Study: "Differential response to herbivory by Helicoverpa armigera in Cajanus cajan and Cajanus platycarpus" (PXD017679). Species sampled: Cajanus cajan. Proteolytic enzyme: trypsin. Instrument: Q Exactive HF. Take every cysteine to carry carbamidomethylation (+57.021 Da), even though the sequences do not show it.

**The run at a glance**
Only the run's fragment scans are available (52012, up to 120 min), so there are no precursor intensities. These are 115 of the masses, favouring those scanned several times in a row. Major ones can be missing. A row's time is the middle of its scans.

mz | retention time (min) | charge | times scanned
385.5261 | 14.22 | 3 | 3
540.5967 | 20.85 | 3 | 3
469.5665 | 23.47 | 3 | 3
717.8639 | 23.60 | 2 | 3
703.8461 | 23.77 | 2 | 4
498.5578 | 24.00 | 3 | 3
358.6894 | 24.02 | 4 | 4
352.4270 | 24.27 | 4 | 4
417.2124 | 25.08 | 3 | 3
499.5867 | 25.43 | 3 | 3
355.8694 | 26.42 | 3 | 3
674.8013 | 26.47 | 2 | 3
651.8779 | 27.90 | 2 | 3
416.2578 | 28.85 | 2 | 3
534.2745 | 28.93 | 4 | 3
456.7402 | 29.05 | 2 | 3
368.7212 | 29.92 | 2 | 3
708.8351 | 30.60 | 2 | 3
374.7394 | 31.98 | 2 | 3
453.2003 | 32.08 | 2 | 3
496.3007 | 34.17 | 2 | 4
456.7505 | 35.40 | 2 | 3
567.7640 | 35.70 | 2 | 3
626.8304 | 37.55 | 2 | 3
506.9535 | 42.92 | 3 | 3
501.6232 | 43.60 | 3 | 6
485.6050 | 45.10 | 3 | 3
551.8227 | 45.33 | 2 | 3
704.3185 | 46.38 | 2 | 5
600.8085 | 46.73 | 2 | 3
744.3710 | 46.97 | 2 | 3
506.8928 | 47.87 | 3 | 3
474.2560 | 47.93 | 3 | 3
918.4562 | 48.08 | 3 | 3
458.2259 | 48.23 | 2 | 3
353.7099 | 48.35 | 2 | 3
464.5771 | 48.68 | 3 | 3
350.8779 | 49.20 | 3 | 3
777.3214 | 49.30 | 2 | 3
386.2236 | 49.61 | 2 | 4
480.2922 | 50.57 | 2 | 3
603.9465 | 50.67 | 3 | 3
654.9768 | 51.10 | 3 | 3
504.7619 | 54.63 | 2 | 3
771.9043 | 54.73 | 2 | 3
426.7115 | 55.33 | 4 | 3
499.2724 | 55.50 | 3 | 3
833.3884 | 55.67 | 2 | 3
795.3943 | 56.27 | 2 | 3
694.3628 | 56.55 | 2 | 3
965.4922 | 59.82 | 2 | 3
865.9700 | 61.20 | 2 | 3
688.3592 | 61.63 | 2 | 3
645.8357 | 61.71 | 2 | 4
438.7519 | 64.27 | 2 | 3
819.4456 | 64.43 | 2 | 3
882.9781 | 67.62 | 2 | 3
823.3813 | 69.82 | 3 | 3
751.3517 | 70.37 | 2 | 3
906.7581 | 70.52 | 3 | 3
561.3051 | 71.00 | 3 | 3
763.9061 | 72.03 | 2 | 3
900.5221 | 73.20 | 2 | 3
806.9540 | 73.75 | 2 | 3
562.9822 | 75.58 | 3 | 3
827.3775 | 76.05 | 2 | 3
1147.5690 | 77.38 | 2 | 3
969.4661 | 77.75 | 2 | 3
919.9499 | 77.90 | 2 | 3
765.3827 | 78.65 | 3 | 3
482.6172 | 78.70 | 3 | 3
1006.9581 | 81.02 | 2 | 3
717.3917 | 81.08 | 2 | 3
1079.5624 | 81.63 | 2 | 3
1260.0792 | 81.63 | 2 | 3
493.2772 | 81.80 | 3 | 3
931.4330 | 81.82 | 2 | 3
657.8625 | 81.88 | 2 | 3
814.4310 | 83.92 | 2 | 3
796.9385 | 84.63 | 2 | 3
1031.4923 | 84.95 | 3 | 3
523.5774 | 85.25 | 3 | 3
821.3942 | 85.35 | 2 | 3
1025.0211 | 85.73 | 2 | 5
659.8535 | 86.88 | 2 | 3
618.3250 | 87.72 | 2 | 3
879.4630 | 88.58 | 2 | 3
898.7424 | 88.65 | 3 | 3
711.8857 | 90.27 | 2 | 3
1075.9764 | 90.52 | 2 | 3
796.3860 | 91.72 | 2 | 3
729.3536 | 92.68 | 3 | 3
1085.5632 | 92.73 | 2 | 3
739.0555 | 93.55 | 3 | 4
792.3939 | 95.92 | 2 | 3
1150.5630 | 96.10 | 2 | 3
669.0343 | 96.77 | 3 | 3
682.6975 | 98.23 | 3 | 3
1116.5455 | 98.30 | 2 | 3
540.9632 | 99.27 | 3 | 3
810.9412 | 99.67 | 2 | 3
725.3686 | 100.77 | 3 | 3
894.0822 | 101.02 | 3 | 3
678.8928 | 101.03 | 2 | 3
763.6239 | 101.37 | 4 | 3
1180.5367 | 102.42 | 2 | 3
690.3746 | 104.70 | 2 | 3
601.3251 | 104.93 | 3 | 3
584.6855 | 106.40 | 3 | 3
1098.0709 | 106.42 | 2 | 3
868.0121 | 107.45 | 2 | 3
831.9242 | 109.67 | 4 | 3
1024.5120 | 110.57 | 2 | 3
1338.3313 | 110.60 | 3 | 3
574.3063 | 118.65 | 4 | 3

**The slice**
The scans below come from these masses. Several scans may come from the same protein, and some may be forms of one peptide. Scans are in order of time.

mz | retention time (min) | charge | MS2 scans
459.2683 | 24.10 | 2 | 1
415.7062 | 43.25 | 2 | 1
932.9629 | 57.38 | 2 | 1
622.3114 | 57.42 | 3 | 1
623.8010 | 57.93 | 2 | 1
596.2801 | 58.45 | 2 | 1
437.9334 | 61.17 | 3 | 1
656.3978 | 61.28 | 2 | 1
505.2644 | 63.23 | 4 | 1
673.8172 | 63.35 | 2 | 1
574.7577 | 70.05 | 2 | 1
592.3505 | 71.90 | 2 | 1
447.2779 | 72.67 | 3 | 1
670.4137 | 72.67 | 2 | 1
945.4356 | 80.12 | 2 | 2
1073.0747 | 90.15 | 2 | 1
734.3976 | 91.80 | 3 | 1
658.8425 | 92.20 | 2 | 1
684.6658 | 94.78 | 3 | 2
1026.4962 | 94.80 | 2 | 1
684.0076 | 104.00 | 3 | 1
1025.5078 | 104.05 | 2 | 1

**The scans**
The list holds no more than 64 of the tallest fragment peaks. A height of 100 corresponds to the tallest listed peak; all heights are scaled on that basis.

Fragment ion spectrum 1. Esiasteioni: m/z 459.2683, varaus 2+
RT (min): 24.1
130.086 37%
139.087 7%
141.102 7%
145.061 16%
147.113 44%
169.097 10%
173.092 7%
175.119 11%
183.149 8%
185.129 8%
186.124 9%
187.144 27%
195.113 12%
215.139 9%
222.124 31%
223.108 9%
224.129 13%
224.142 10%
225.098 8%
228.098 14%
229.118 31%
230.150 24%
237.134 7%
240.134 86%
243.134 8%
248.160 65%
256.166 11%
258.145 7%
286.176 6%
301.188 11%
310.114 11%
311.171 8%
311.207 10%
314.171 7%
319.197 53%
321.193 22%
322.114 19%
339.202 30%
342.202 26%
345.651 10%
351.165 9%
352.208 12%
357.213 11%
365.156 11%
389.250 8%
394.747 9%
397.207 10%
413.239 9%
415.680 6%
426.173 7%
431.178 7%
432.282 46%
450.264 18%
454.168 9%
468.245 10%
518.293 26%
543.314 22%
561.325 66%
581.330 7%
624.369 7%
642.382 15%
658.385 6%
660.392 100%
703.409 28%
Proposed sequence: EKVELATK
How sure: very strong
Close rivals: -
Protein: Auxin-induced protein PCNT115 family (KK1_019472, A0A151TCR8)
Interpreted peaks: y1+ = 147.113; y2+ = 248.160; y3+ = 319.197; y4+ = 432.282; y5+ = 561.325; y6+ = 660.392; y7++ = 394.747; b2+ = 258.145; b3+ = 357.213; y1-NH3+ = 130.086; y3-H2O+ = 301.188; y5-H2O+ = 543.314; y6-H2O+ = 642.382; b2-H2O+ = 240.134; b3-H2O+ = 339.202; b4-H2O+ = 468.245; b5-H2O+ = 581.330; a2+ = 230.150; precursor-H2O++ = 450.264; internal AT = 173.092; internal LA = 185.129; internal EL-CO = 215.139; internal VE = 229.118; internal EL = 243.134; internal LAT = 286.176; internal ELA = 314.171; internal VEL = 342.202; internal VELA = 413.239

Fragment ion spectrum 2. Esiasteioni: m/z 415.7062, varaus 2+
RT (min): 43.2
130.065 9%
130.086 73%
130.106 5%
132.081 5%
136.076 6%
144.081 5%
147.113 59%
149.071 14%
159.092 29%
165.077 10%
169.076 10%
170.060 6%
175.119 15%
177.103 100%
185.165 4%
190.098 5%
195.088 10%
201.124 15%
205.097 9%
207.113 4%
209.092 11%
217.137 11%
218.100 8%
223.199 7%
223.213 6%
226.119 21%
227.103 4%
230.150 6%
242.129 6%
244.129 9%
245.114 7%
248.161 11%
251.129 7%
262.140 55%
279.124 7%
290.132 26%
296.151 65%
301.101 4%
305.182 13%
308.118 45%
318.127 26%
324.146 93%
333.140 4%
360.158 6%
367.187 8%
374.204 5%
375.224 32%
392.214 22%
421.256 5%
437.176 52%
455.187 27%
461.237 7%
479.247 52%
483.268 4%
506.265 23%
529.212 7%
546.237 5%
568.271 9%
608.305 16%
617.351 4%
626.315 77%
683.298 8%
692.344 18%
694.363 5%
Proposed sequence: GFFSSGTK
How sure: very strong
Close rivals: -
Protein: Auxin-induced protein PCNT115 family (KK1_019472, A0A151TCR8)
Interpreted peaks: y1+ = 147.113; y2+ = 248.161; y3+ = 305.182; y4+ = 392.214; y5+ = 479.247; y6+ = 626.315; b2+ = 205.097; y1-NH3+ = 130.086; y2-H2O+ = 230.150; y4-H2O+ = 374.204; y5-H2O+ = 461.237; y6-H2O+ = 608.305; a2+ = 177.103; internal SSGT = 333.140

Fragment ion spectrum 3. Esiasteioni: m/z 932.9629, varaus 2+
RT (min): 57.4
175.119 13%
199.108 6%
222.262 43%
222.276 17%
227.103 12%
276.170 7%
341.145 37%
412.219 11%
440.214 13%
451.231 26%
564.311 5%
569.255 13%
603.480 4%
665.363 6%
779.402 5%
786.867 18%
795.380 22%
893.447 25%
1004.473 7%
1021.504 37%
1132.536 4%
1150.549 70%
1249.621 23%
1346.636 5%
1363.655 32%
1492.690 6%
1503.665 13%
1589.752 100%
Proposed sequence: FKPENVEQNNTIFER
How sure: very strong
Close rivals: -
Protein: a variant or close relative of Auxin-induced protein PCNT115 family (KK1_019472, A0A151TCR8)
Interpreted peaks: y1+ = 175.119; y3+ = 451.231; y4+ = 564.311; y5+ = 665.363; y6+ = 779.402; y7+ = 893.447; y8+ = 1021.504; y9+ = 1150.549; y10+ = 1249.621; y11+ = 1363.655; y12+ = 1492.690; y13+ = 1589.752; y13++ = 795.380; b2+ = 276.170; y8-NH3+ = 1004.473; y9-H2O+ = 1132.536; y11-NH3+ = 1346.636; y13-NH3++ = 786.867; internal PE-CO = 199.108; internal PE = 227.103; internal PEN = 341.145; internal PENV = 440.214; internal PENVE = 569.255

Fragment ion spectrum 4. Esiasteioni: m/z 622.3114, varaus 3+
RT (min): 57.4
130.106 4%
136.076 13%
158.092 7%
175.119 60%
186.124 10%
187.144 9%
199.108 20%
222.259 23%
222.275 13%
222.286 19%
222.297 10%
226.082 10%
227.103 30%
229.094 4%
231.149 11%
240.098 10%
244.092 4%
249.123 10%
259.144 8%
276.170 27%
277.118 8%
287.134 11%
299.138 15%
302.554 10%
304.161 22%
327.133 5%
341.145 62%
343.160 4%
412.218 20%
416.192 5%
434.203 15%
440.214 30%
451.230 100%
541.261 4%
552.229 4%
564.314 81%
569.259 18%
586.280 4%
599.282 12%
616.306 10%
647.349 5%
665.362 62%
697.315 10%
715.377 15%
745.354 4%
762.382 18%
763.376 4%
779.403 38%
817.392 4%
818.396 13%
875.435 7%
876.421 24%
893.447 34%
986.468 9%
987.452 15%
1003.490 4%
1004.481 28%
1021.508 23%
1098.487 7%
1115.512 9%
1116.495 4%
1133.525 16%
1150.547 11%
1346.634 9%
The same neutral mass as scan 3, at another charge and at about the same time. Recurring here: that scan's y1+, y3+, y4+, y5+, y6+, y7+, y8+ and y9+.
Proposed sequence: FKPENVEQNNTIFER
How sure: very strong
Close rivals: -
Protein: a variant or close relative of Auxin-induced protein PCNT115 family (KK1_019472, A0A151TCR8)
Interpreted peaks: y1+ = 175.119; y2+ = 304.161; y3+ = 451.230; y4+ = 564.314; y5+ = 665.362; y6+ = 779.403; y7+ = 893.447; y8+ = 1021.508; y9+ = 1150.547; b2+ = 276.170; b5+ = 616.306; b6+ = 715.377; y1-NH3+ = 158.092; y2-NH3+ = 287.134; y3-NH3+ = 434.203; y5-H2O+ = 647.349; y6-NH3+ = 762.382; y7-H2O+ = 875.435; y7-NH3+ = 876.421; y8-H2O+ = 1003.490; y8-NH3+ = 1004.481; y9-NH3+ = 1133.525; y11-NH3+ = 1346.634; b2-NH3+ = 259.144; b5-NH3+ = 599.282; internal PE-CO = 199.108; internal EN-H2O = 226.082; internal PE = 227.103; internal NN = 229.094; internal EN = 244.092; internal FE-CO = 249.123; internal FE = 277.118; internal PEN = 341.145; internal ENV = 343.160; internal PENV = 440.214; internal PENVE = 569.259; internal PENVEQ = 697.315

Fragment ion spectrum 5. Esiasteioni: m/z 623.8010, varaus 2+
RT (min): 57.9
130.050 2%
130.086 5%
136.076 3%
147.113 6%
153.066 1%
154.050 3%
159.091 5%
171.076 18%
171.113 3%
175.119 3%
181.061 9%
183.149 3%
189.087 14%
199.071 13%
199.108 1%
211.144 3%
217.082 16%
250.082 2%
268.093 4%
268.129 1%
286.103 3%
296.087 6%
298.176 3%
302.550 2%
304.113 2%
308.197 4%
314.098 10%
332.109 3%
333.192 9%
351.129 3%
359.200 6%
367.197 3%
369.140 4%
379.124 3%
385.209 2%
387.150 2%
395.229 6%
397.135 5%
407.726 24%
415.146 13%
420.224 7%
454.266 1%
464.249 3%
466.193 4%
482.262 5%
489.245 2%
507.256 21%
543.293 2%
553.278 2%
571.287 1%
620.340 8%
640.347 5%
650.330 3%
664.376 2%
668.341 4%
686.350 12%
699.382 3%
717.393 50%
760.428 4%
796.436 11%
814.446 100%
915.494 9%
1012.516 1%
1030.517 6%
Proposed sequence: ESDTPPLSSWK
How sure: very strong
Close rivals: -
Protein: Auxin-induced protein PCNT115 family (KK1_019472, A0A151TCR8)
Interpreted peaks: y1+ = 147.113; y2+ = 333.192; y3+ = 420.224; y4+ = 507.256; y5+ = 620.340; y6+ = 717.393; y6++ = 359.200; y7+ = 814.446; y7++ = 407.726; y8+ = 915.494; y9+ = 1030.517; b2+ = 217.082; b3+ = 332.109; y1-NH3+ = 130.086; y4-H2O+ = 489.245; y6-H2O+ = 699.382; y7-H2O+ = 796.436; y9-H2O+ = 1012.516; b2-H2O+ = 199.071; b3-H2O+ = 314.098; b4-H2O+ = 415.146; a2+ = 189.087; a3+ = 304.113; internal TP-CO = 171.113; internal PL-CO = 183.149; internal TP = 199.108; internal PL = 211.144; internal PLS = 298.176; internal PPL = 308.197; internal PLSS = 385.209; internal PPLS = 395.229; internal PPLSS = 482.262; internal PLSSW = 571.287; internal PPLSSW = 668.341; immonium W = 159.091

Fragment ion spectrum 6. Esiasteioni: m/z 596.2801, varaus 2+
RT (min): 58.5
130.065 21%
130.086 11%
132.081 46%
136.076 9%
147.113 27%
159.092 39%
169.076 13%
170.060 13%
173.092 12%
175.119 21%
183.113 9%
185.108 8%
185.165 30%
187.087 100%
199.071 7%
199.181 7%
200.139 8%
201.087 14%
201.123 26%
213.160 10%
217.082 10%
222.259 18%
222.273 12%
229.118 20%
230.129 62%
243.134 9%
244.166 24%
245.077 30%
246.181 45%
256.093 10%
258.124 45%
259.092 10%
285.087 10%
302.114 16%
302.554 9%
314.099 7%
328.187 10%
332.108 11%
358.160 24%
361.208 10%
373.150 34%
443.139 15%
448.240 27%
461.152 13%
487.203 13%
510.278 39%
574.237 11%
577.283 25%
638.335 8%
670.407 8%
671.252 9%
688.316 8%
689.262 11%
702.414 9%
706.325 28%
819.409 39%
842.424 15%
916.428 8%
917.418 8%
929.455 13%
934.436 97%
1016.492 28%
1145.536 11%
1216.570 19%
Proposed sequence: AWDLEESDVK
How sure: very strong
Close rivals: -
Protein: Glutelin type-A 1 (KK1_030240, A0A151RZS9)
Interpreted peaks: y1+ = 147.113; y2+ = 246.181; y3+ = 361.208; y4+ = 448.240; y5+ = 577.283; y6+ = 706.325; y7+ = 819.409; y8+ = 934.436; b2+ = 258.124; b3+ = 373.150; y1-NH3+ = 130.086; y6-H2O+ = 688.316; y8-H2O+ = 916.428; y8-NH3+ = 917.418; a2+ = 230.129; internal ESD-H2O = 314.099; internal ESD = 332.108; internal DLE = 358.160; internal EESD = 461.152; internal DLEE = 487.203; immonium W = 159.092
Looks chimeric with: LVDEIAESSGFQPHTR, charge 3, m/z 595.96; its peaks: y1+ = 175.119; b2+ = 213.160; b3+ = 328.187; y4+ = 510.278; y5+ = 638.335; y7+ = 842.424; y8+ = 929.455; y9+ = 1016.492; y10+ = 1145.536; y11+ = 1216.570

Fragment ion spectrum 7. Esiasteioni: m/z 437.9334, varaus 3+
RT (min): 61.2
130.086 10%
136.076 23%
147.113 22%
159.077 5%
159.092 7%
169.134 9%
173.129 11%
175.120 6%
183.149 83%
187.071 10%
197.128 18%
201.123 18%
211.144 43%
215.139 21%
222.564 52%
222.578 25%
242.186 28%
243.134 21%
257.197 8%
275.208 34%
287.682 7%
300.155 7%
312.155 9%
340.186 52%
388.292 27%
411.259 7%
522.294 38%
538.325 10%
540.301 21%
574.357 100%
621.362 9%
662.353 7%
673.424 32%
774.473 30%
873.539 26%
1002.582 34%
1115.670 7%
Proposed sequence: VPIEVTVGELKK
How sure: very strong
Close rivals: -
Protein: Auxin-induced protein PCNT115 family (KK1_019472, A0A151TCR8)
Interpreted peaks: y1+ = 147.113; y2+ = 275.208; y3+ = 388.292; y5+ = 574.357; y5++ = 287.682; y6+ = 673.424; y7+ = 774.473; y8+ = 873.539; y9+ = 1002.582; y10+ = 1115.670; b2+ = 197.128; b5+ = 538.325; y1-NH3+ = 130.086; y2-H2O+ = 257.197; b6-H2O+ = 621.362; a2+ = 169.134; internal GE-CO = 159.077; internal VT-CO = 173.129; internal PI-CO = 183.149; internal GE = 187.071; internal VT = 201.123; internal PI = 211.144; internal IE-CO = 215.139; internal LK = 242.186; internal IE = 243.134; internal GEL = 300.155; internal PIE = 340.186; internal PIEVT = 540.301

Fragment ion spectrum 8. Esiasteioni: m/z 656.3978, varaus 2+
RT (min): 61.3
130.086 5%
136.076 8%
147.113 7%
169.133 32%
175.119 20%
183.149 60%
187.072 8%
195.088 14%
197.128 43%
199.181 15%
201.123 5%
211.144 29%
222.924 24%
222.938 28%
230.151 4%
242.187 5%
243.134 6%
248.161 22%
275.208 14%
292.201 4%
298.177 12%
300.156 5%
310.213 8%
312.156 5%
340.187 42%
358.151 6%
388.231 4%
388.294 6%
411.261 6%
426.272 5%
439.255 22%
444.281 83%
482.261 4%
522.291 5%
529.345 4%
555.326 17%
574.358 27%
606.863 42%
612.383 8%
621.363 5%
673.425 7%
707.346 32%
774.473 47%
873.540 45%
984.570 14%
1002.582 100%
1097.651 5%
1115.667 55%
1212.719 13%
The same neutral mass as scan 7, in a different charge state and at about the same time. Recurring here: that scan's y2+, y3+, y5+, y6+, y7+, y8+, y9+ and y10+.
Proposed sequence: VPIEVTVGELKK
How sure: very strong
Close rivals: -
Protein: Auxin-induced protein PCNT115 family (KK1_019472, A0A151TCR8)
Interpreted peaks: y1+ = 147.113; y2+ = 275.208; y3+ = 388.294; y5+ = 574.358; y6+ = 673.425; y7+ = 774.473; y8+ = 873.540; y9+ = 1002.582; y10+ = 1115.667; y11+ = 1212.719; y11++ = 606.863; b2+ = 197.128; b3+ = 310.213; b4+ = 439.255; y1-NH3+ = 130.086; y9-H2O+ = 984.570; y10-H2O+ = 1097.651; b3-H2O+ = 292.201; b6-H2O+ = 621.363; a2+ = 169.133; a4+ = 411.261; internal PI-CO = 183.149; internal GE = 187.072; internal VT = 201.123; internal PI = 211.144; internal LK = 242.187; internal IE = 243.134; internal GEL = 300.156; internal PIE = 340.187

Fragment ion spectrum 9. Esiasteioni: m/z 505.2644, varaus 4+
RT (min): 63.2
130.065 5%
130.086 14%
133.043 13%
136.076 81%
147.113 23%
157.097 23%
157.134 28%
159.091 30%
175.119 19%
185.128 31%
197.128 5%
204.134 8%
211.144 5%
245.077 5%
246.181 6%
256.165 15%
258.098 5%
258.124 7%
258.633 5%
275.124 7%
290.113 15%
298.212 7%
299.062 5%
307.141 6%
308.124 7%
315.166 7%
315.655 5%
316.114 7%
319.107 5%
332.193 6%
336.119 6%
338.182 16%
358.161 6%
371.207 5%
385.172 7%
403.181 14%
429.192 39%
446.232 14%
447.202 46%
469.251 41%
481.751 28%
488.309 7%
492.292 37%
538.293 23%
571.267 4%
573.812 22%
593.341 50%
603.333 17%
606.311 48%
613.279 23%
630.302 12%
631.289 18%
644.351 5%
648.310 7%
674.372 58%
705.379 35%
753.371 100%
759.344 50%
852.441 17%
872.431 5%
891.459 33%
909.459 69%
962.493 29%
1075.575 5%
Proposed sequence: KGCTPSQLALAWVHHQGK
How sure: very strong
Close rivals: -
Protein: Auxin-induced protein PCNT115 family (KK1_019472, A0A151TCR8)
Interpreted peaks: y1+ = 147.113; y2+ = 204.134; y3+ = 332.193; y4+ = 469.251; y5+ = 606.311; y6+ = 705.379; y7+ = 891.459; y7++ = 446.232; y8+ = 962.493; y8++ = 481.751; y9+ = 1075.575; y9++ = 538.293; y10++ = 573.812; b4+ = 447.202; b6+ = 631.289; b7+ = 759.344; b8+ = 872.431; y1-NH3+ = 130.086; y3-NH3+ = 315.166; b4-H2O+ = 429.192; b6-H2O+ = 613.279; b6-H2O++ = 307.141; internal LA-CO = 157.134; internal LA = 185.128; internal ALA = 256.165; internal AW = 258.124; internal HH = 275.124; internal LAL = 298.212; internal GCT = 319.107; internal LAW = 371.207; internal HHQ = 403.181; immonium C(cam) = 133.043; immonium W = 159.091

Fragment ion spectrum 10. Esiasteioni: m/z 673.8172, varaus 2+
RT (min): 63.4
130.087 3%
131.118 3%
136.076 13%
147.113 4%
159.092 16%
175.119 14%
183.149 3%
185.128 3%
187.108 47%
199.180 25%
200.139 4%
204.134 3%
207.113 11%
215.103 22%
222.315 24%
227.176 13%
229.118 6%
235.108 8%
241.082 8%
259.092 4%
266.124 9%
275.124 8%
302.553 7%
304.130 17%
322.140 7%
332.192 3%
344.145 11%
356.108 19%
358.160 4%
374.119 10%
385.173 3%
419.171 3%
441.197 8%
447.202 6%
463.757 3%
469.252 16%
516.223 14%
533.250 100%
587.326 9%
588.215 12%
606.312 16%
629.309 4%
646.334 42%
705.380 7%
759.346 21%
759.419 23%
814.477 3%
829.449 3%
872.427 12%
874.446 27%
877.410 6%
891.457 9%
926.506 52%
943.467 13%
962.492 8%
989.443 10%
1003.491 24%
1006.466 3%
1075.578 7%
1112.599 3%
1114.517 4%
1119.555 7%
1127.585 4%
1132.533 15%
Proposed sequence: DVEEDIIPTCR
How sure: very strong
Close rivals: -
Protein: a variant or close relative of Auxin-induced protein PCNT115 family (KK1_019472, A0A151TCR8)
Interpreted peaks: y1+ = 175.119; y4+ = 533.250; y5+ = 646.334; y6+ = 759.419; y7+ = 874.446; y8+ = 1003.491; y9+ = 1132.533; b2+ = 215.103; b3+ = 344.145; b5+ = 588.215; y3-NH3+ = 419.171; y4-NH3+ = 516.223; y5-NH3+ = 629.309; y9-H2O+ = 1114.517; a2+ = 187.108; internal II-CO = 199.180; internal II = 227.176; internal VE = 229.118; internal EE-H2O = 241.082; internal EE = 259.092; internal EED-H2O = 356.108; internal VEE = 358.160; internal EED = 374.119

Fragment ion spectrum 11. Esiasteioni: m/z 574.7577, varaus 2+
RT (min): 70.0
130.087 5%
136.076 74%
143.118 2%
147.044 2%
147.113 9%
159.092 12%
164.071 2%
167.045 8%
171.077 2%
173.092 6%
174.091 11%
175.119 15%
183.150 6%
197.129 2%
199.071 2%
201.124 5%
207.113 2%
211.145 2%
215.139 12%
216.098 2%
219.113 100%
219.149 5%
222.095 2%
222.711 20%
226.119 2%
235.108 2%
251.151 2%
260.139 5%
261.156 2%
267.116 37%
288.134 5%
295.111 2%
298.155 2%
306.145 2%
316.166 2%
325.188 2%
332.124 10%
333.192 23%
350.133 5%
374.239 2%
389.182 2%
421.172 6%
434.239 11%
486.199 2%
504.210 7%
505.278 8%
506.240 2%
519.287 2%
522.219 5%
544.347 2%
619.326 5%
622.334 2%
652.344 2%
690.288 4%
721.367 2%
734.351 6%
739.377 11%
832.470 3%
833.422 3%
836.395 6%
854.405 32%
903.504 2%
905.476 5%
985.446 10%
Proposed sequence: YMDSFATWK
How sure: very strong
Close rivals: -
Protein: Auxin-induced protein PCNT115 family (KK1_019472, A0A151TCR8)
Interpreted peaks: y1+ = 147.113; y2+ = 333.192; y3+ = 434.239; y4+ = 505.278; y5+ = 652.344; y6+ = 739.377; y7+ = 854.405; y8+ = 985.446; b2+ = 295.111; y1-NH3+ = 130.087; y2-NH3+ = 316.166; y6-H2O+ = 721.367; y7-H2O+ = 836.395; a2+ = 267.116; internal AT = 173.092; internal SF-CO = 207.113; internal FA = 219.113; internal SF = 235.108; internal TW-CO = 260.139; internal TW = 288.134; internal SFA = 306.145; internal DSF-H2O = 332.124; internal DSF = 350.133; internal DSFA = 421.172; internal FATW = 506.240; immonium Y = 136.076; immonium W = 159.092

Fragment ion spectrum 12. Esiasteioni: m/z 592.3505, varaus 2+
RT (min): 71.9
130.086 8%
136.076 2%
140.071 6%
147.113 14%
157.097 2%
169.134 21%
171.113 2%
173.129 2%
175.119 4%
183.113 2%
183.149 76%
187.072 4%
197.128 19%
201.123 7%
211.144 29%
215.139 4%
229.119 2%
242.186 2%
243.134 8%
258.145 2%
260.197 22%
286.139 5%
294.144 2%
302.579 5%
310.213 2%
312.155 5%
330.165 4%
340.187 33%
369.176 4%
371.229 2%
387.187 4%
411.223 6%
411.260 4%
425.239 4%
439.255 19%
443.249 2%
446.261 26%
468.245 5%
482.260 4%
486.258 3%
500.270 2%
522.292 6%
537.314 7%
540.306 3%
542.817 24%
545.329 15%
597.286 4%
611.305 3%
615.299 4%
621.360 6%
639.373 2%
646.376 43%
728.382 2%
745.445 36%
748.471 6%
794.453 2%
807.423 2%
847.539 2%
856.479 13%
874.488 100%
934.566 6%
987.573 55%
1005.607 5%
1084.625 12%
Relative to scan 7, this peptide measures about 128.09 Da lighter. The peaks in common include scan 7's b2+ and y1+. Shifted by that mass: that scan's y3+ to 260.197 (y2+ here), y5+ to 446.261 (y4+ here), y6+ to 545.329 (y5+ here), y7+ to 646.376 (y6+ here), y8+ to 745.445 (y7+ here).
Proposed sequence: VPIEVTVGELK
How sure: very strong
Close rivals: -
Protein: Auxin-induced protein PCNT115 family (KK1_019472, A0A151TCR8)
Interpreted peaks: y1+ = 147.113; y2+ = 260.197; y4+ = 446.261; y5+ = 545.329; y6+ = 646.376; y7+ = 745.445; y8+ = 874.488; y9+ = 987.573; y10+ = 1084.625; y10++ = 542.817; b2+ = 197.128; b3+ = 310.213; b4+ = 439.255; b6+ = 639.373; y1-NH3+ = 130.086; y2-H2O+ = 242.186; y3-H2O+ = 371.229; y8-H2O+ = 856.479; b6-H2O+ = 621.360; a2+ = 169.134; a4+ = 411.260; internal VG = 157.097; internal VT-CO = 173.129; internal VT-H2O = 183.113; internal PI-CO = 183.149; internal GE = 187.072; internal VT = 201.123; internal PI = 211.144; internal IE-CO = 215.139; internal EV = 229.119; internal IE = 243.134; internal TVG = 258.145; internal VGE = 286.139; internal EVT-H2O = 312.155; internal EVT = 330.165; internal PIE = 340.187; internal TVGE = 387.187; internal IEVT = 443.249; internal PIEVT = 540.306

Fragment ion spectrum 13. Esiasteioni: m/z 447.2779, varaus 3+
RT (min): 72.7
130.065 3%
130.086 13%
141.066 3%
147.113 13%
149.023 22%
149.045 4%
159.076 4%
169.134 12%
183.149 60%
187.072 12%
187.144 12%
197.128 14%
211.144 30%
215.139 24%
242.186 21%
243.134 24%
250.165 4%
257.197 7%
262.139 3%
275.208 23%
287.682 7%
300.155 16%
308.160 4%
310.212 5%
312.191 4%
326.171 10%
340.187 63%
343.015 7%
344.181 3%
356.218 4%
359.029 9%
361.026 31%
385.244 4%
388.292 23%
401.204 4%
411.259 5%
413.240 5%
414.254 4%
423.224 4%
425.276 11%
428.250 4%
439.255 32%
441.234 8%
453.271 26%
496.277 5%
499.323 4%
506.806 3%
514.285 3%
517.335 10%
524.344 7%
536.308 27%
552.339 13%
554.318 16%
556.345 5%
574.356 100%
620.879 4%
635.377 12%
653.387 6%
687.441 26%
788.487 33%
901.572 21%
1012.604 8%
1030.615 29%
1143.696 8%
Proposed sequence: VPIE[Methyl]VTIGELKK
How sure: weak
Close rivals: -
Protein: a variant or close relative of Auxin-induced protein PCNT115 family (KK1_019472, A0A151TCR8), if the peptide is right
Interpreted peaks: y1+ = 147.113; y2+ = 275.208; y3+ = 388.292; y4+ = 517.335; y5+ = 574.356; y5++ = 287.682; y6+ = 687.441; y7+ = 788.487; y9+ = 1030.615; y10+ = 1143.696; y11++ = 620.879; y11+++ = 414.254; b2+ = 197.128; b3+ = 310.212; b4+ = 453.271; b5+ = 552.339; b6+ = 653.387; y1-NH3+ = 130.086; y2-H2O+ = 257.197; y4-H2O+ = 499.323; y4-H2O++ = 250.165; y5-H2O+ = 556.345; y9-H2O+ = 1012.604; y9-H2O++ = 506.806; b6-H2O+ = 635.377; a2+ = 169.134; a4+ = 425.276; a5+ = 524.344; internal GE-CO = 159.076; internal PI-CO = 183.149; internal GE = 187.072; internal TI-CO = 187.144; internal PI = 211.144; internal TI = 215.139; internal LK = 242.186; internal E[Methyl]V = 243.134; internal IGE = 300.155; internal E[Methyl]VT-H2O = 326.171; internal E[Methyl]VT = 344.181; internal IE[Methyl]V = 356.218; internal TIGE = 401.204; internal IGEL = 413.240; internal GELK = 428.250; internal PIE[Methyl]VT = 554.318

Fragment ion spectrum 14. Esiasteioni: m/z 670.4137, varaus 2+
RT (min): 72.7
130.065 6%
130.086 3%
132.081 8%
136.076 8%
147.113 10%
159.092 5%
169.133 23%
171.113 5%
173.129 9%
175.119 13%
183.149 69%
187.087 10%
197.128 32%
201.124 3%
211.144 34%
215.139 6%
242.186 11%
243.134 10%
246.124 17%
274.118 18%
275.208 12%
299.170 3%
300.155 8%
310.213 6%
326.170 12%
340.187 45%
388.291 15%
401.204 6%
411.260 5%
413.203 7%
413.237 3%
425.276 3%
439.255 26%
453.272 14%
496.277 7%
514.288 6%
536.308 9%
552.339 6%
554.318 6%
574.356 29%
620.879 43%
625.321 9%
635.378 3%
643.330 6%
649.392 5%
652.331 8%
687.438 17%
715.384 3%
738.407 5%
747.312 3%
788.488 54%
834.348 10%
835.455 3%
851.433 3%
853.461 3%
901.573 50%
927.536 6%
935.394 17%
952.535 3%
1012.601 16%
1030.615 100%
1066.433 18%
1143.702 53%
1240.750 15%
Proposed sequence: none found

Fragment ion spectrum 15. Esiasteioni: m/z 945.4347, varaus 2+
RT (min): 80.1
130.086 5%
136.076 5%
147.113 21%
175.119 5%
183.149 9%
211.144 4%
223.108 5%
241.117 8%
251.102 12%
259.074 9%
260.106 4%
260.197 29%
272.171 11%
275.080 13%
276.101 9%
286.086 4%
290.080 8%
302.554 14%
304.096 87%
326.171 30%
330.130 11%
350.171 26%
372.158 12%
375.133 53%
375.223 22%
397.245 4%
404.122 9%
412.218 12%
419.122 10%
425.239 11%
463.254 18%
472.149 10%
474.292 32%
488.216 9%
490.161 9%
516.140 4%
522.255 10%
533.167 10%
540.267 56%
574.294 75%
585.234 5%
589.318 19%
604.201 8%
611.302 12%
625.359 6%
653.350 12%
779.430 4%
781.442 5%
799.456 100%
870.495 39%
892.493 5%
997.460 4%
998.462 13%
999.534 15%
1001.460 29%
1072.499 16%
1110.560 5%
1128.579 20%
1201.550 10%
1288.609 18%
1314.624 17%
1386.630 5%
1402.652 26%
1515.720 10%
Proposed sequence: DGMALNCEEAPLDVDIK
How sure: very strong
Close rivals: -
Protein: Glutelin type-A 1 (KK1_030240, A0A151RZS9)
Interpreted peaks: y1+ = 147.113; y2+ = 260.197; y3+ = 375.223; y4+ = 474.292; y5+ = 589.318; y7+ = 799.456; y8+ = 870.495; y9+ = 999.534; y10+ = 1128.579; y11+ = 1288.609; y12+ = 1402.652; b3+ = 304.096; b4+ = 375.133; b5+ = 488.216; y1-NH3+ = 130.086; y7-H2O+ = 781.442; y10-H2O+ = 1110.560; b3-H2O+ = 286.086; b6-NH3+ = 585.234; a3+ = 276.101; internal PL-CO = 183.149; internal PL = 211.144; internal GMA = 260.106; internal NC = 275.080; internal CE = 290.080; internal PLD = 326.171; internal EEA = 330.130; internal NCE = 404.122; internal CEE = 419.122; internal PLDV = 425.239; internal CEEA = 490.161; internal NCEE = 533.167; internal PLDVD = 540.267; internal PLDVDI = 653.350

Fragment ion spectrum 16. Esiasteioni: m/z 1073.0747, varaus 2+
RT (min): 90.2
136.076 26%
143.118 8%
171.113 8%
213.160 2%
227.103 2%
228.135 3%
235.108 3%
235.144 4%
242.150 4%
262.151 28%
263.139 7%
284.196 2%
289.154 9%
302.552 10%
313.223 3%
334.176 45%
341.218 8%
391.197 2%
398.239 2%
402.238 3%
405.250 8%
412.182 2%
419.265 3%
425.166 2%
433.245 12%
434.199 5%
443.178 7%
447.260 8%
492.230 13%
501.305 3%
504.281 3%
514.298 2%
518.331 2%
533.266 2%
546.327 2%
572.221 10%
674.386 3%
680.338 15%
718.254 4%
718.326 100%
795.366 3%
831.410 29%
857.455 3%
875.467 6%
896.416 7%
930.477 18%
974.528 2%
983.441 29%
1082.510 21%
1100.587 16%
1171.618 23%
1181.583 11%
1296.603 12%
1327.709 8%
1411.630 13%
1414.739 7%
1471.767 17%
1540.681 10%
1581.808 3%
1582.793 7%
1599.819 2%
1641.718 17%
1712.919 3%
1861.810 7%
Proposed sequence: VAYVLQGSGVAGIVLPESEEK
How sure: very strong
Close rivals: -
Protein: Glutelin type-A 1 (KK1_030240, A0A151RZS9)
Interpreted peaks: y4+ = 492.230; y6+ = 718.326; y7+ = 831.410; y8+ = 930.477; y10+ = 1100.587; y11+ = 1171.618; y13+ = 1327.709; y14+ = 1414.739; y15+ = 1471.767; y16+ = 1599.819; y17+ = 1712.919; b2+ = 171.113; b3+ = 334.176; b4+ = 433.245; b5+ = 546.327; b6+ = 674.386; b9+ = 875.467; b10+ = 974.528; y16-H2O+ = 1581.808; y16-NH3+ = 1582.793; b9-H2O+ = 857.455; a2+ = 143.118; a4+ = 405.250; a5+ = 518.331; internal VL = 213.160; internal PE = 227.103; internal GVA = 228.135; internal AY = 235.108; internal YV-CO = 235.144; internal LQ = 242.150; internal YV = 263.139; internal VLQG = 398.239; internal PESE = 443.178; internal AYVL = 447.260; internal PESEE = 572.221; immonium Y = 136.076
Looks chimeric with: GILGYTEDDVVSTDFVGDSR, charge 2, m/z 1073.00; its peaks: y2+ = 262.151; b3+ = 284.196; b4+ = 341.218; y4+ = 434.199; b5+ = 504.281; y5+ = 533.266; y6+ = 680.338; y7+ = 795.366; y8+ = 896.416; y9+ = 983.441; y10+ = 1082.510; y11+ = 1181.583; y12+ = 1296.603; y13+ = 1411.630; y14+ = 1540.681; y15+ = 1641.718; y17+ = 1861.810

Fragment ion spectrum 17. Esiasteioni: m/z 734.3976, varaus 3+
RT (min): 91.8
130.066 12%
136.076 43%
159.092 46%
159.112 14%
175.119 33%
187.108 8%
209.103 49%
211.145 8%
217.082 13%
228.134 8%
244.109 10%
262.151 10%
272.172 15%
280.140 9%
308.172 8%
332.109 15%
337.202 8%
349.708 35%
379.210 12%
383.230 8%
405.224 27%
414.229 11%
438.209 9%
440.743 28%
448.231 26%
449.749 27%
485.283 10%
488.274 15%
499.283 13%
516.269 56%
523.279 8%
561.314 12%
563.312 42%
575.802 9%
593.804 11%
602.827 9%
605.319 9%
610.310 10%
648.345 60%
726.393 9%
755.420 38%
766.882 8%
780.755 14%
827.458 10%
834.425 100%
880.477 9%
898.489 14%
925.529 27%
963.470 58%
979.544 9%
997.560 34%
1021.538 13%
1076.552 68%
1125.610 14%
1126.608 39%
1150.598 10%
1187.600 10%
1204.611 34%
Proposed sequence: AHAVHPITAVQLEWSLWSR
How sure: strong
Close rivals: -
Protein: Auxin-induced protein PCNT115 family (KK1_019472, A0A151TCR8)
Interpreted peaks: y1+ = 175.119; y2+ = 262.151; y3+ = 448.231; y4+ = 561.314; y5+ = 648.345; y6+ = 834.425; y7+ = 963.470; y8+ = 1076.552; y9+ = 1204.611; b2+ = 209.103; b3+ = 280.140; b4+ = 379.210; b5+ = 516.269; b8+ = 827.458; b8++ = 414.229; b9+ = 898.489; b9++ = 449.749; b10+ = 997.560; b10++ = 499.283; b11+ = 1125.610; b11++ = 563.312; y9-H2O++ = 593.804; b8-H2O++ = 405.224; b9-H2O+ = 880.477; b9-H2O++ = 440.743; b10-H2O+ = 979.544; a5+ = 488.274; internal PI = 211.145; internal VQ = 228.134; internal HAV = 308.172; internal PITA = 383.230; immonium W = 159.092

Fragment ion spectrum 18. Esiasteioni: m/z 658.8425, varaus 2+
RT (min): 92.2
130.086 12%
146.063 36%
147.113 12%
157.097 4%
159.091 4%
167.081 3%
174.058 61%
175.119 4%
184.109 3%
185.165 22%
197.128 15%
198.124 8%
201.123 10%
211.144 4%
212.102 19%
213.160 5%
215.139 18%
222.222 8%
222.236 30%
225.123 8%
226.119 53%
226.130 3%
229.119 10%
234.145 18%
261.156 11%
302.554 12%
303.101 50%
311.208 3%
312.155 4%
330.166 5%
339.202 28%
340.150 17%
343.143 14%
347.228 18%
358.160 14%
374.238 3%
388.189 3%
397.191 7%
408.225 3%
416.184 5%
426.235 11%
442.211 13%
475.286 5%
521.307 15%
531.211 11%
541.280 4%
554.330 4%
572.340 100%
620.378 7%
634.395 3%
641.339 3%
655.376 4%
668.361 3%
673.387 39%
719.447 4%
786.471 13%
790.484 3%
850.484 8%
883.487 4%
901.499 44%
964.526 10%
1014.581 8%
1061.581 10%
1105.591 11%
Proposed sequence: [Acetyl]-MEIDLTPQLSK
How sure: very strong
Close rivals: -
Protein: Glutelin type-A 1 (KK1_030240, A0A151RZS9)
Interpreted peaks: y1+ = 147.113; y2+ = 234.145; y3+ = 347.228; y4+ = 475.286; y5+ = 572.340; y6+ = 673.387; y7+ = 786.471; y8+ = 901.499; y9+ = 1014.581; b1+ = 174.058; b2+ = 303.101; b3+ = 416.184; b4+ = 531.211; y1-NH3+ = 130.086; y5-H2O+ = 554.330; y6-H2O+ = 655.376; y8-H2O+ = 883.487; a1+ = 146.063; a3+ = 388.189; internal LT-H2O = 197.128; internal PQ-CO = 198.124; internal LS = 201.123; internal LT = 215.139; internal PQ = 226.119; internal ID = 229.119; internal DLT-H2O = 312.155; internal DLT = 330.166; internal PQL = 339.202; internal EID-H2O = 340.150; internal EID = 358.160; internal PQLS = 426.235

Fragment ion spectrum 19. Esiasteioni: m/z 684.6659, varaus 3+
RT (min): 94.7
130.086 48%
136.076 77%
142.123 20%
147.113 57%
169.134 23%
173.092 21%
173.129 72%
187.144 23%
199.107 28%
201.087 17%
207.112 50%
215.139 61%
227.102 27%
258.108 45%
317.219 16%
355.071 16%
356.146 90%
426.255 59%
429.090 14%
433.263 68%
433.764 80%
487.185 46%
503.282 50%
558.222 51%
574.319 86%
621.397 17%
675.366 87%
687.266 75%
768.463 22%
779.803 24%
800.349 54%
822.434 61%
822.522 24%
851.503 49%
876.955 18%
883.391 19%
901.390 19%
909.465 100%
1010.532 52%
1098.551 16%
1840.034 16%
Proposed sequence: LTPEEMAELESFTAADAVK
How sure: very strong
Close rivals: -
Protein: Auxin-induced protein PCNT115 family (KK1_019472, A0A151TCR8)
Interpreted peaks: y1+ = 147.113; y3+ = 317.219; y5+ = 503.282; y6+ = 574.319; y7+ = 675.366; y8+ = 822.434; y9+ = 909.465; b2+ = 215.139; b8+ = 901.390; y1-NH3+ = 130.086; b8-H2O+ = 883.391; a2+ = 187.144; internal AAD = 258.108; internal PEE = 356.146; internal PEEM = 487.185; internal PEEMA = 558.222; internal PEEMAE = 687.266

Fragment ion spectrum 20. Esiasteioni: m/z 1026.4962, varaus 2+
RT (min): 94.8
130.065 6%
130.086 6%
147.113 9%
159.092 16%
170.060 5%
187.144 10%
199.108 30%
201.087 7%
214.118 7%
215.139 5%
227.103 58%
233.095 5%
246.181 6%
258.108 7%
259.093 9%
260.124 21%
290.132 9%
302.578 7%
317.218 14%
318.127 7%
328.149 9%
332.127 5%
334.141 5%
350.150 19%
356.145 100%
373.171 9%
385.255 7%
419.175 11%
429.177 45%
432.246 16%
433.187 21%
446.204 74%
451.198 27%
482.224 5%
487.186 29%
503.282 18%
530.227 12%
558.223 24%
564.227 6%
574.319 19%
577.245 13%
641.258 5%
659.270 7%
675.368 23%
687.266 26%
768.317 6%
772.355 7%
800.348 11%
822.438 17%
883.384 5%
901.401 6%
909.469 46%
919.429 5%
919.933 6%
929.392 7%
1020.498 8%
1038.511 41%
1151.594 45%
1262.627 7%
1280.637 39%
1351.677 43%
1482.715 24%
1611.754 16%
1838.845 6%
Same neutral mass as scan 19, at another charge and at about the same time. Recurring here: that scan's b8+, y1+, y3+, y5+, y6+, y7+, y8+ and y9+.
Proposed sequence: LTPEEMAELESFTAADAVK
How sure: very strong
Close rivals: -
Protein: Auxin-induced protein PCNT115 family (KK1_019472, A0A151TCR8)
Interpreted peaks: y1+ = 147.113; y2+ = 246.181; y3+ = 317.218; y4+ = 432.246; y5+ = 503.282; y6+ = 574.319; y7+ = 675.368; y8+ = 822.438; y9+ = 909.469; y10+ = 1038.511; y11+ = 1151.594; y12+ = 1280.637; y13+ = 1351.677; y14+ = 1482.715; y15+ = 1611.754; y17++ = 919.429; b2+ = 215.139; b7+ = 772.355; b8+ = 901.401; y1-NH3+ = 130.086; y10-H2O+ = 1020.498; y12-H2O+ = 1262.627; b8-H2O+ = 883.384; a2+ = 187.144; internal AAD = 258.108; internal TPE = 328.149; internal EMA = 332.127; internal PEE = 356.145; internal PEEM = 487.186; internal PEEMA = 558.223; internal PEEMAE = 687.266; y17++ iso1 = 919.933

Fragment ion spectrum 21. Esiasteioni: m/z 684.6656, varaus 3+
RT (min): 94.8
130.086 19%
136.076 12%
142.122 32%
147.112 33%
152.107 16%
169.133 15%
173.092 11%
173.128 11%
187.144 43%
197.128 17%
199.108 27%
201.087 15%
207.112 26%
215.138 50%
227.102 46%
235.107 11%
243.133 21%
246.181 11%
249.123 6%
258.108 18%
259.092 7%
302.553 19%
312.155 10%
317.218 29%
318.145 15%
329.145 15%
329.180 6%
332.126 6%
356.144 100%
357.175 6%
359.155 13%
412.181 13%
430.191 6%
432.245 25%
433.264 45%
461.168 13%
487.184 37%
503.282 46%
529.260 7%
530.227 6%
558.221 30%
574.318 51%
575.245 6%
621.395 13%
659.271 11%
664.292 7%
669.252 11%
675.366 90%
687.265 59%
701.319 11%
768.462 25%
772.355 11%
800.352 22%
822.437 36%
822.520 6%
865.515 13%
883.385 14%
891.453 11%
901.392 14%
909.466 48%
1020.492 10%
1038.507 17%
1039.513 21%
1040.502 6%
The same precursor as scan 19 and at about the same time. The peaks in common include scan 19's b8+, y1+, y3+, y5+, y6+, y7+, y8+ and y9+.
Proposed sequence: LTPEEMAELESFTAADAVK
How sure: very strong
Close rivals: -
Protein: Auxin-induced protein PCNT115 family (KK1_019472, A0A151TCR8)
Interpreted peaks: y1+ = 147.112; y2+ = 246.181; y3+ = 317.218; y4+ = 432.245; y5+ = 503.282; y6+ = 574.318; y7+ = 675.366; y8+ = 822.437; y9+ = 909.466; y10+ = 1038.507; b2+ = 215.138; b6+ = 701.319; b7+ = 772.355; b8+ = 901.392; y1-NH3+ = 130.086; y7-H2O++ = 329.180; y9-H2O+ = 891.453; y10-H2O+ = 1020.492; b2-H2O+ = 197.128; b8-H2O+ = 883.385; a2+ = 187.144; internal TA = 173.092; internal TP = 199.108; internal AE = 201.087; internal SF-CO = 207.112; internal PE = 227.102; internal SF = 235.107; internal EL = 243.133; internal FT = 249.123; internal AAD = 258.108; internal EE = 259.092; internal AADA = 329.145; internal EMA = 332.126; internal PEE = 356.144; internal ADAV = 357.175; internal TAAD = 359.155; internal EEMA = 461.168; internal PEEM = 487.184; internal PEEMA = 558.221; internal PEEMAE = 687.265; y10+ iso1 = 1039.513

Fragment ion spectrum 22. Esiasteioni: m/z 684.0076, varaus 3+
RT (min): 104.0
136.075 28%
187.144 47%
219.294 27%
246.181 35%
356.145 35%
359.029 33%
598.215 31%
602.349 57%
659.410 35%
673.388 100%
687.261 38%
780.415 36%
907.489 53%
Proposed sequence: LTPEEMAELESFAAADVVK
How sure: weak
Close rivals: -
Protein: a variant or close relative of Auxin-induced protein PCNT115 family (KK1_019472, A0A151TCR8), if the peptide is right
Interpreted peaks: y2+ = 246.181; y6+ = 602.349; y7+ = 673.388; y9+ = 907.489; a2+ = 187.144; internal PEE = 356.145; internal PEEMAE = 687.261

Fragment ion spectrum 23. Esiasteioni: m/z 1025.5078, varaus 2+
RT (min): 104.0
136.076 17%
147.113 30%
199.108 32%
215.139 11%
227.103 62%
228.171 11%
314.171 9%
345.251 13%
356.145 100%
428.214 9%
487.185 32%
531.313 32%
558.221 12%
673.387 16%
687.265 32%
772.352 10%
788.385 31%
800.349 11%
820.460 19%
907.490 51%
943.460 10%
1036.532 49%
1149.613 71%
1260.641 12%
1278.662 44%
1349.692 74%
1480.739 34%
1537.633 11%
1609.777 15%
Proposed sequence: LTPEEMAELESFAAADVVK
How sure: very strong
Close rivals: -
Protein: a variant or close relative of Auxin-induced protein PCNT115 family (KK1_019472, A0A151TCR8)
Interpreted peaks: y1+ = 147.113; y3+ = 345.251; y5+ = 531.313; y7+ = 673.387; y8+ = 820.460; y9+ = 907.490; y10+ = 1036.532; y11+ = 1149.613; y12+ = 1278.662; y13+ = 1349.692; y14+ = 1480.739; y15+ = 1609.777; b2+ = 215.139; b7+ = 772.352; y2-H2O+ = 228.171; y12-H2O+ = 1260.641; internal TP = 199.108; internal PE = 227.103; internal AEL = 314.171; internal PEE = 356.145; internal PEEM = 487.185; internal PEEMA = 558.221; internal PEEMAE = 687.265

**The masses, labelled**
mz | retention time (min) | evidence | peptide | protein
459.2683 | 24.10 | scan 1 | EKVELATK | Auxin-induced protein PCNT115 family (A0A151TCR8)
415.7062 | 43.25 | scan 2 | GFFSSGTK | Auxin-induced protein PCNT115 family (A0A151TCR8)
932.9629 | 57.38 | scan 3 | FKPENVEQNNTIFER | a variant or close relative of Auxin-induced protein PCNT115 family (A0A151TCR8)
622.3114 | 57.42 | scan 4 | FKPENVEQNNTIFER | a variant or close relative of Auxin-induced protein PCNT115 family (A0A151TCR8)
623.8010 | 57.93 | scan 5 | ESDTPPLSSWK | Auxin-induced protein PCNT115 family (A0A151TCR8)
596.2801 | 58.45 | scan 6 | AWDLEESDVK | Glutelin type-A 1 (A0A151RZS9)
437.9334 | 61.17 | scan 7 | VPIEVTVGELKK | Auxin-induced protein PCNT115 family (A0A151TCR8)
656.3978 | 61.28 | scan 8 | VPIEVTVGELKK | Auxin-induced protein PCNT115 family (A0A151TCR8)
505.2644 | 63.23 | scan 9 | KGCTPSQLALAWVHHQGK | Auxin-induced protein PCNT115 family (A0A151TCR8)
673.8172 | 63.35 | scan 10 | DVEEDIIPTCR | a variant or close relative of Auxin-induced protein PCNT115 family (A0A151TCR8)
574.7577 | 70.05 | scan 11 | YMDSFATWK | Auxin-induced protein PCNT115 family (A0A151TCR8)
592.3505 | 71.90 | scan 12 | VPIEVTVGELK | Auxin-induced protein PCNT115 family (A0A151TCR8)
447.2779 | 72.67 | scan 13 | VPIE[Methyl]VTIGELKK (uncertain) | a variant or close relative of Auxin-induced protein PCNT115 family (A0A151TCR8), if the peptide is right
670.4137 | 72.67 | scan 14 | unassigned | -
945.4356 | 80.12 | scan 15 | DGMALNCEEAPLDVDIK | Glutelin type-A 1 (A0A151RZS9)
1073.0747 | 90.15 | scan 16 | VAYVLQGSGVAGIVLPESEEK | Glutelin type-A 1 (A0A151RZS9)
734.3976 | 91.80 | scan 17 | AHAVHPITAVQLEWSLWSR | Auxin-induced protein PCNT115 family (A0A151TCR8)
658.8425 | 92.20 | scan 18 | [Acetyl]-MEIDLTPQLSK | Glutelin type-A 1 (A0A151RZS9)
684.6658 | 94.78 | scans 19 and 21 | LTPEEMAELESFTAADAVK | Auxin-induced protein PCNT115 family (A0A151TCR8)
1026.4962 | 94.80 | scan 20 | LTPEEMAELESFTAADAVK | Auxin-induced protein PCNT115 family (A0A151TCR8)
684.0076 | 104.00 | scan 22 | LTPEEMAELESFAAADVVK (uncertain) | a variant or close relative of Auxin-induced protein PCNT115 family (A0A151TCR8), if the peptide is right
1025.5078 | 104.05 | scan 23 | LTPEEMAELESFAAADVVK | a variant or close relative of Auxin-induced protein PCNT115 family (A0A151TCR8)

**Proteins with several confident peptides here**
- Scans 1, 2, 3, 4, 5, 7, 8, 9, 10, 11, 12, 17, 19, 20, 21 and 23: 12 peptides of Auxin-induced protein PCNT115 family (KK1_019472, A0A151TCR8) or of its close relatives. Scans 13 and 22 may belong here too.
- Scans 6, 15, 16 and 18: 4 peptides of Glutelin type-A 1 (KK1_030240, A0A151RZS9). These scans cover residues 1-11, 60-80, 148-157 and 186-202 of its 356 residues.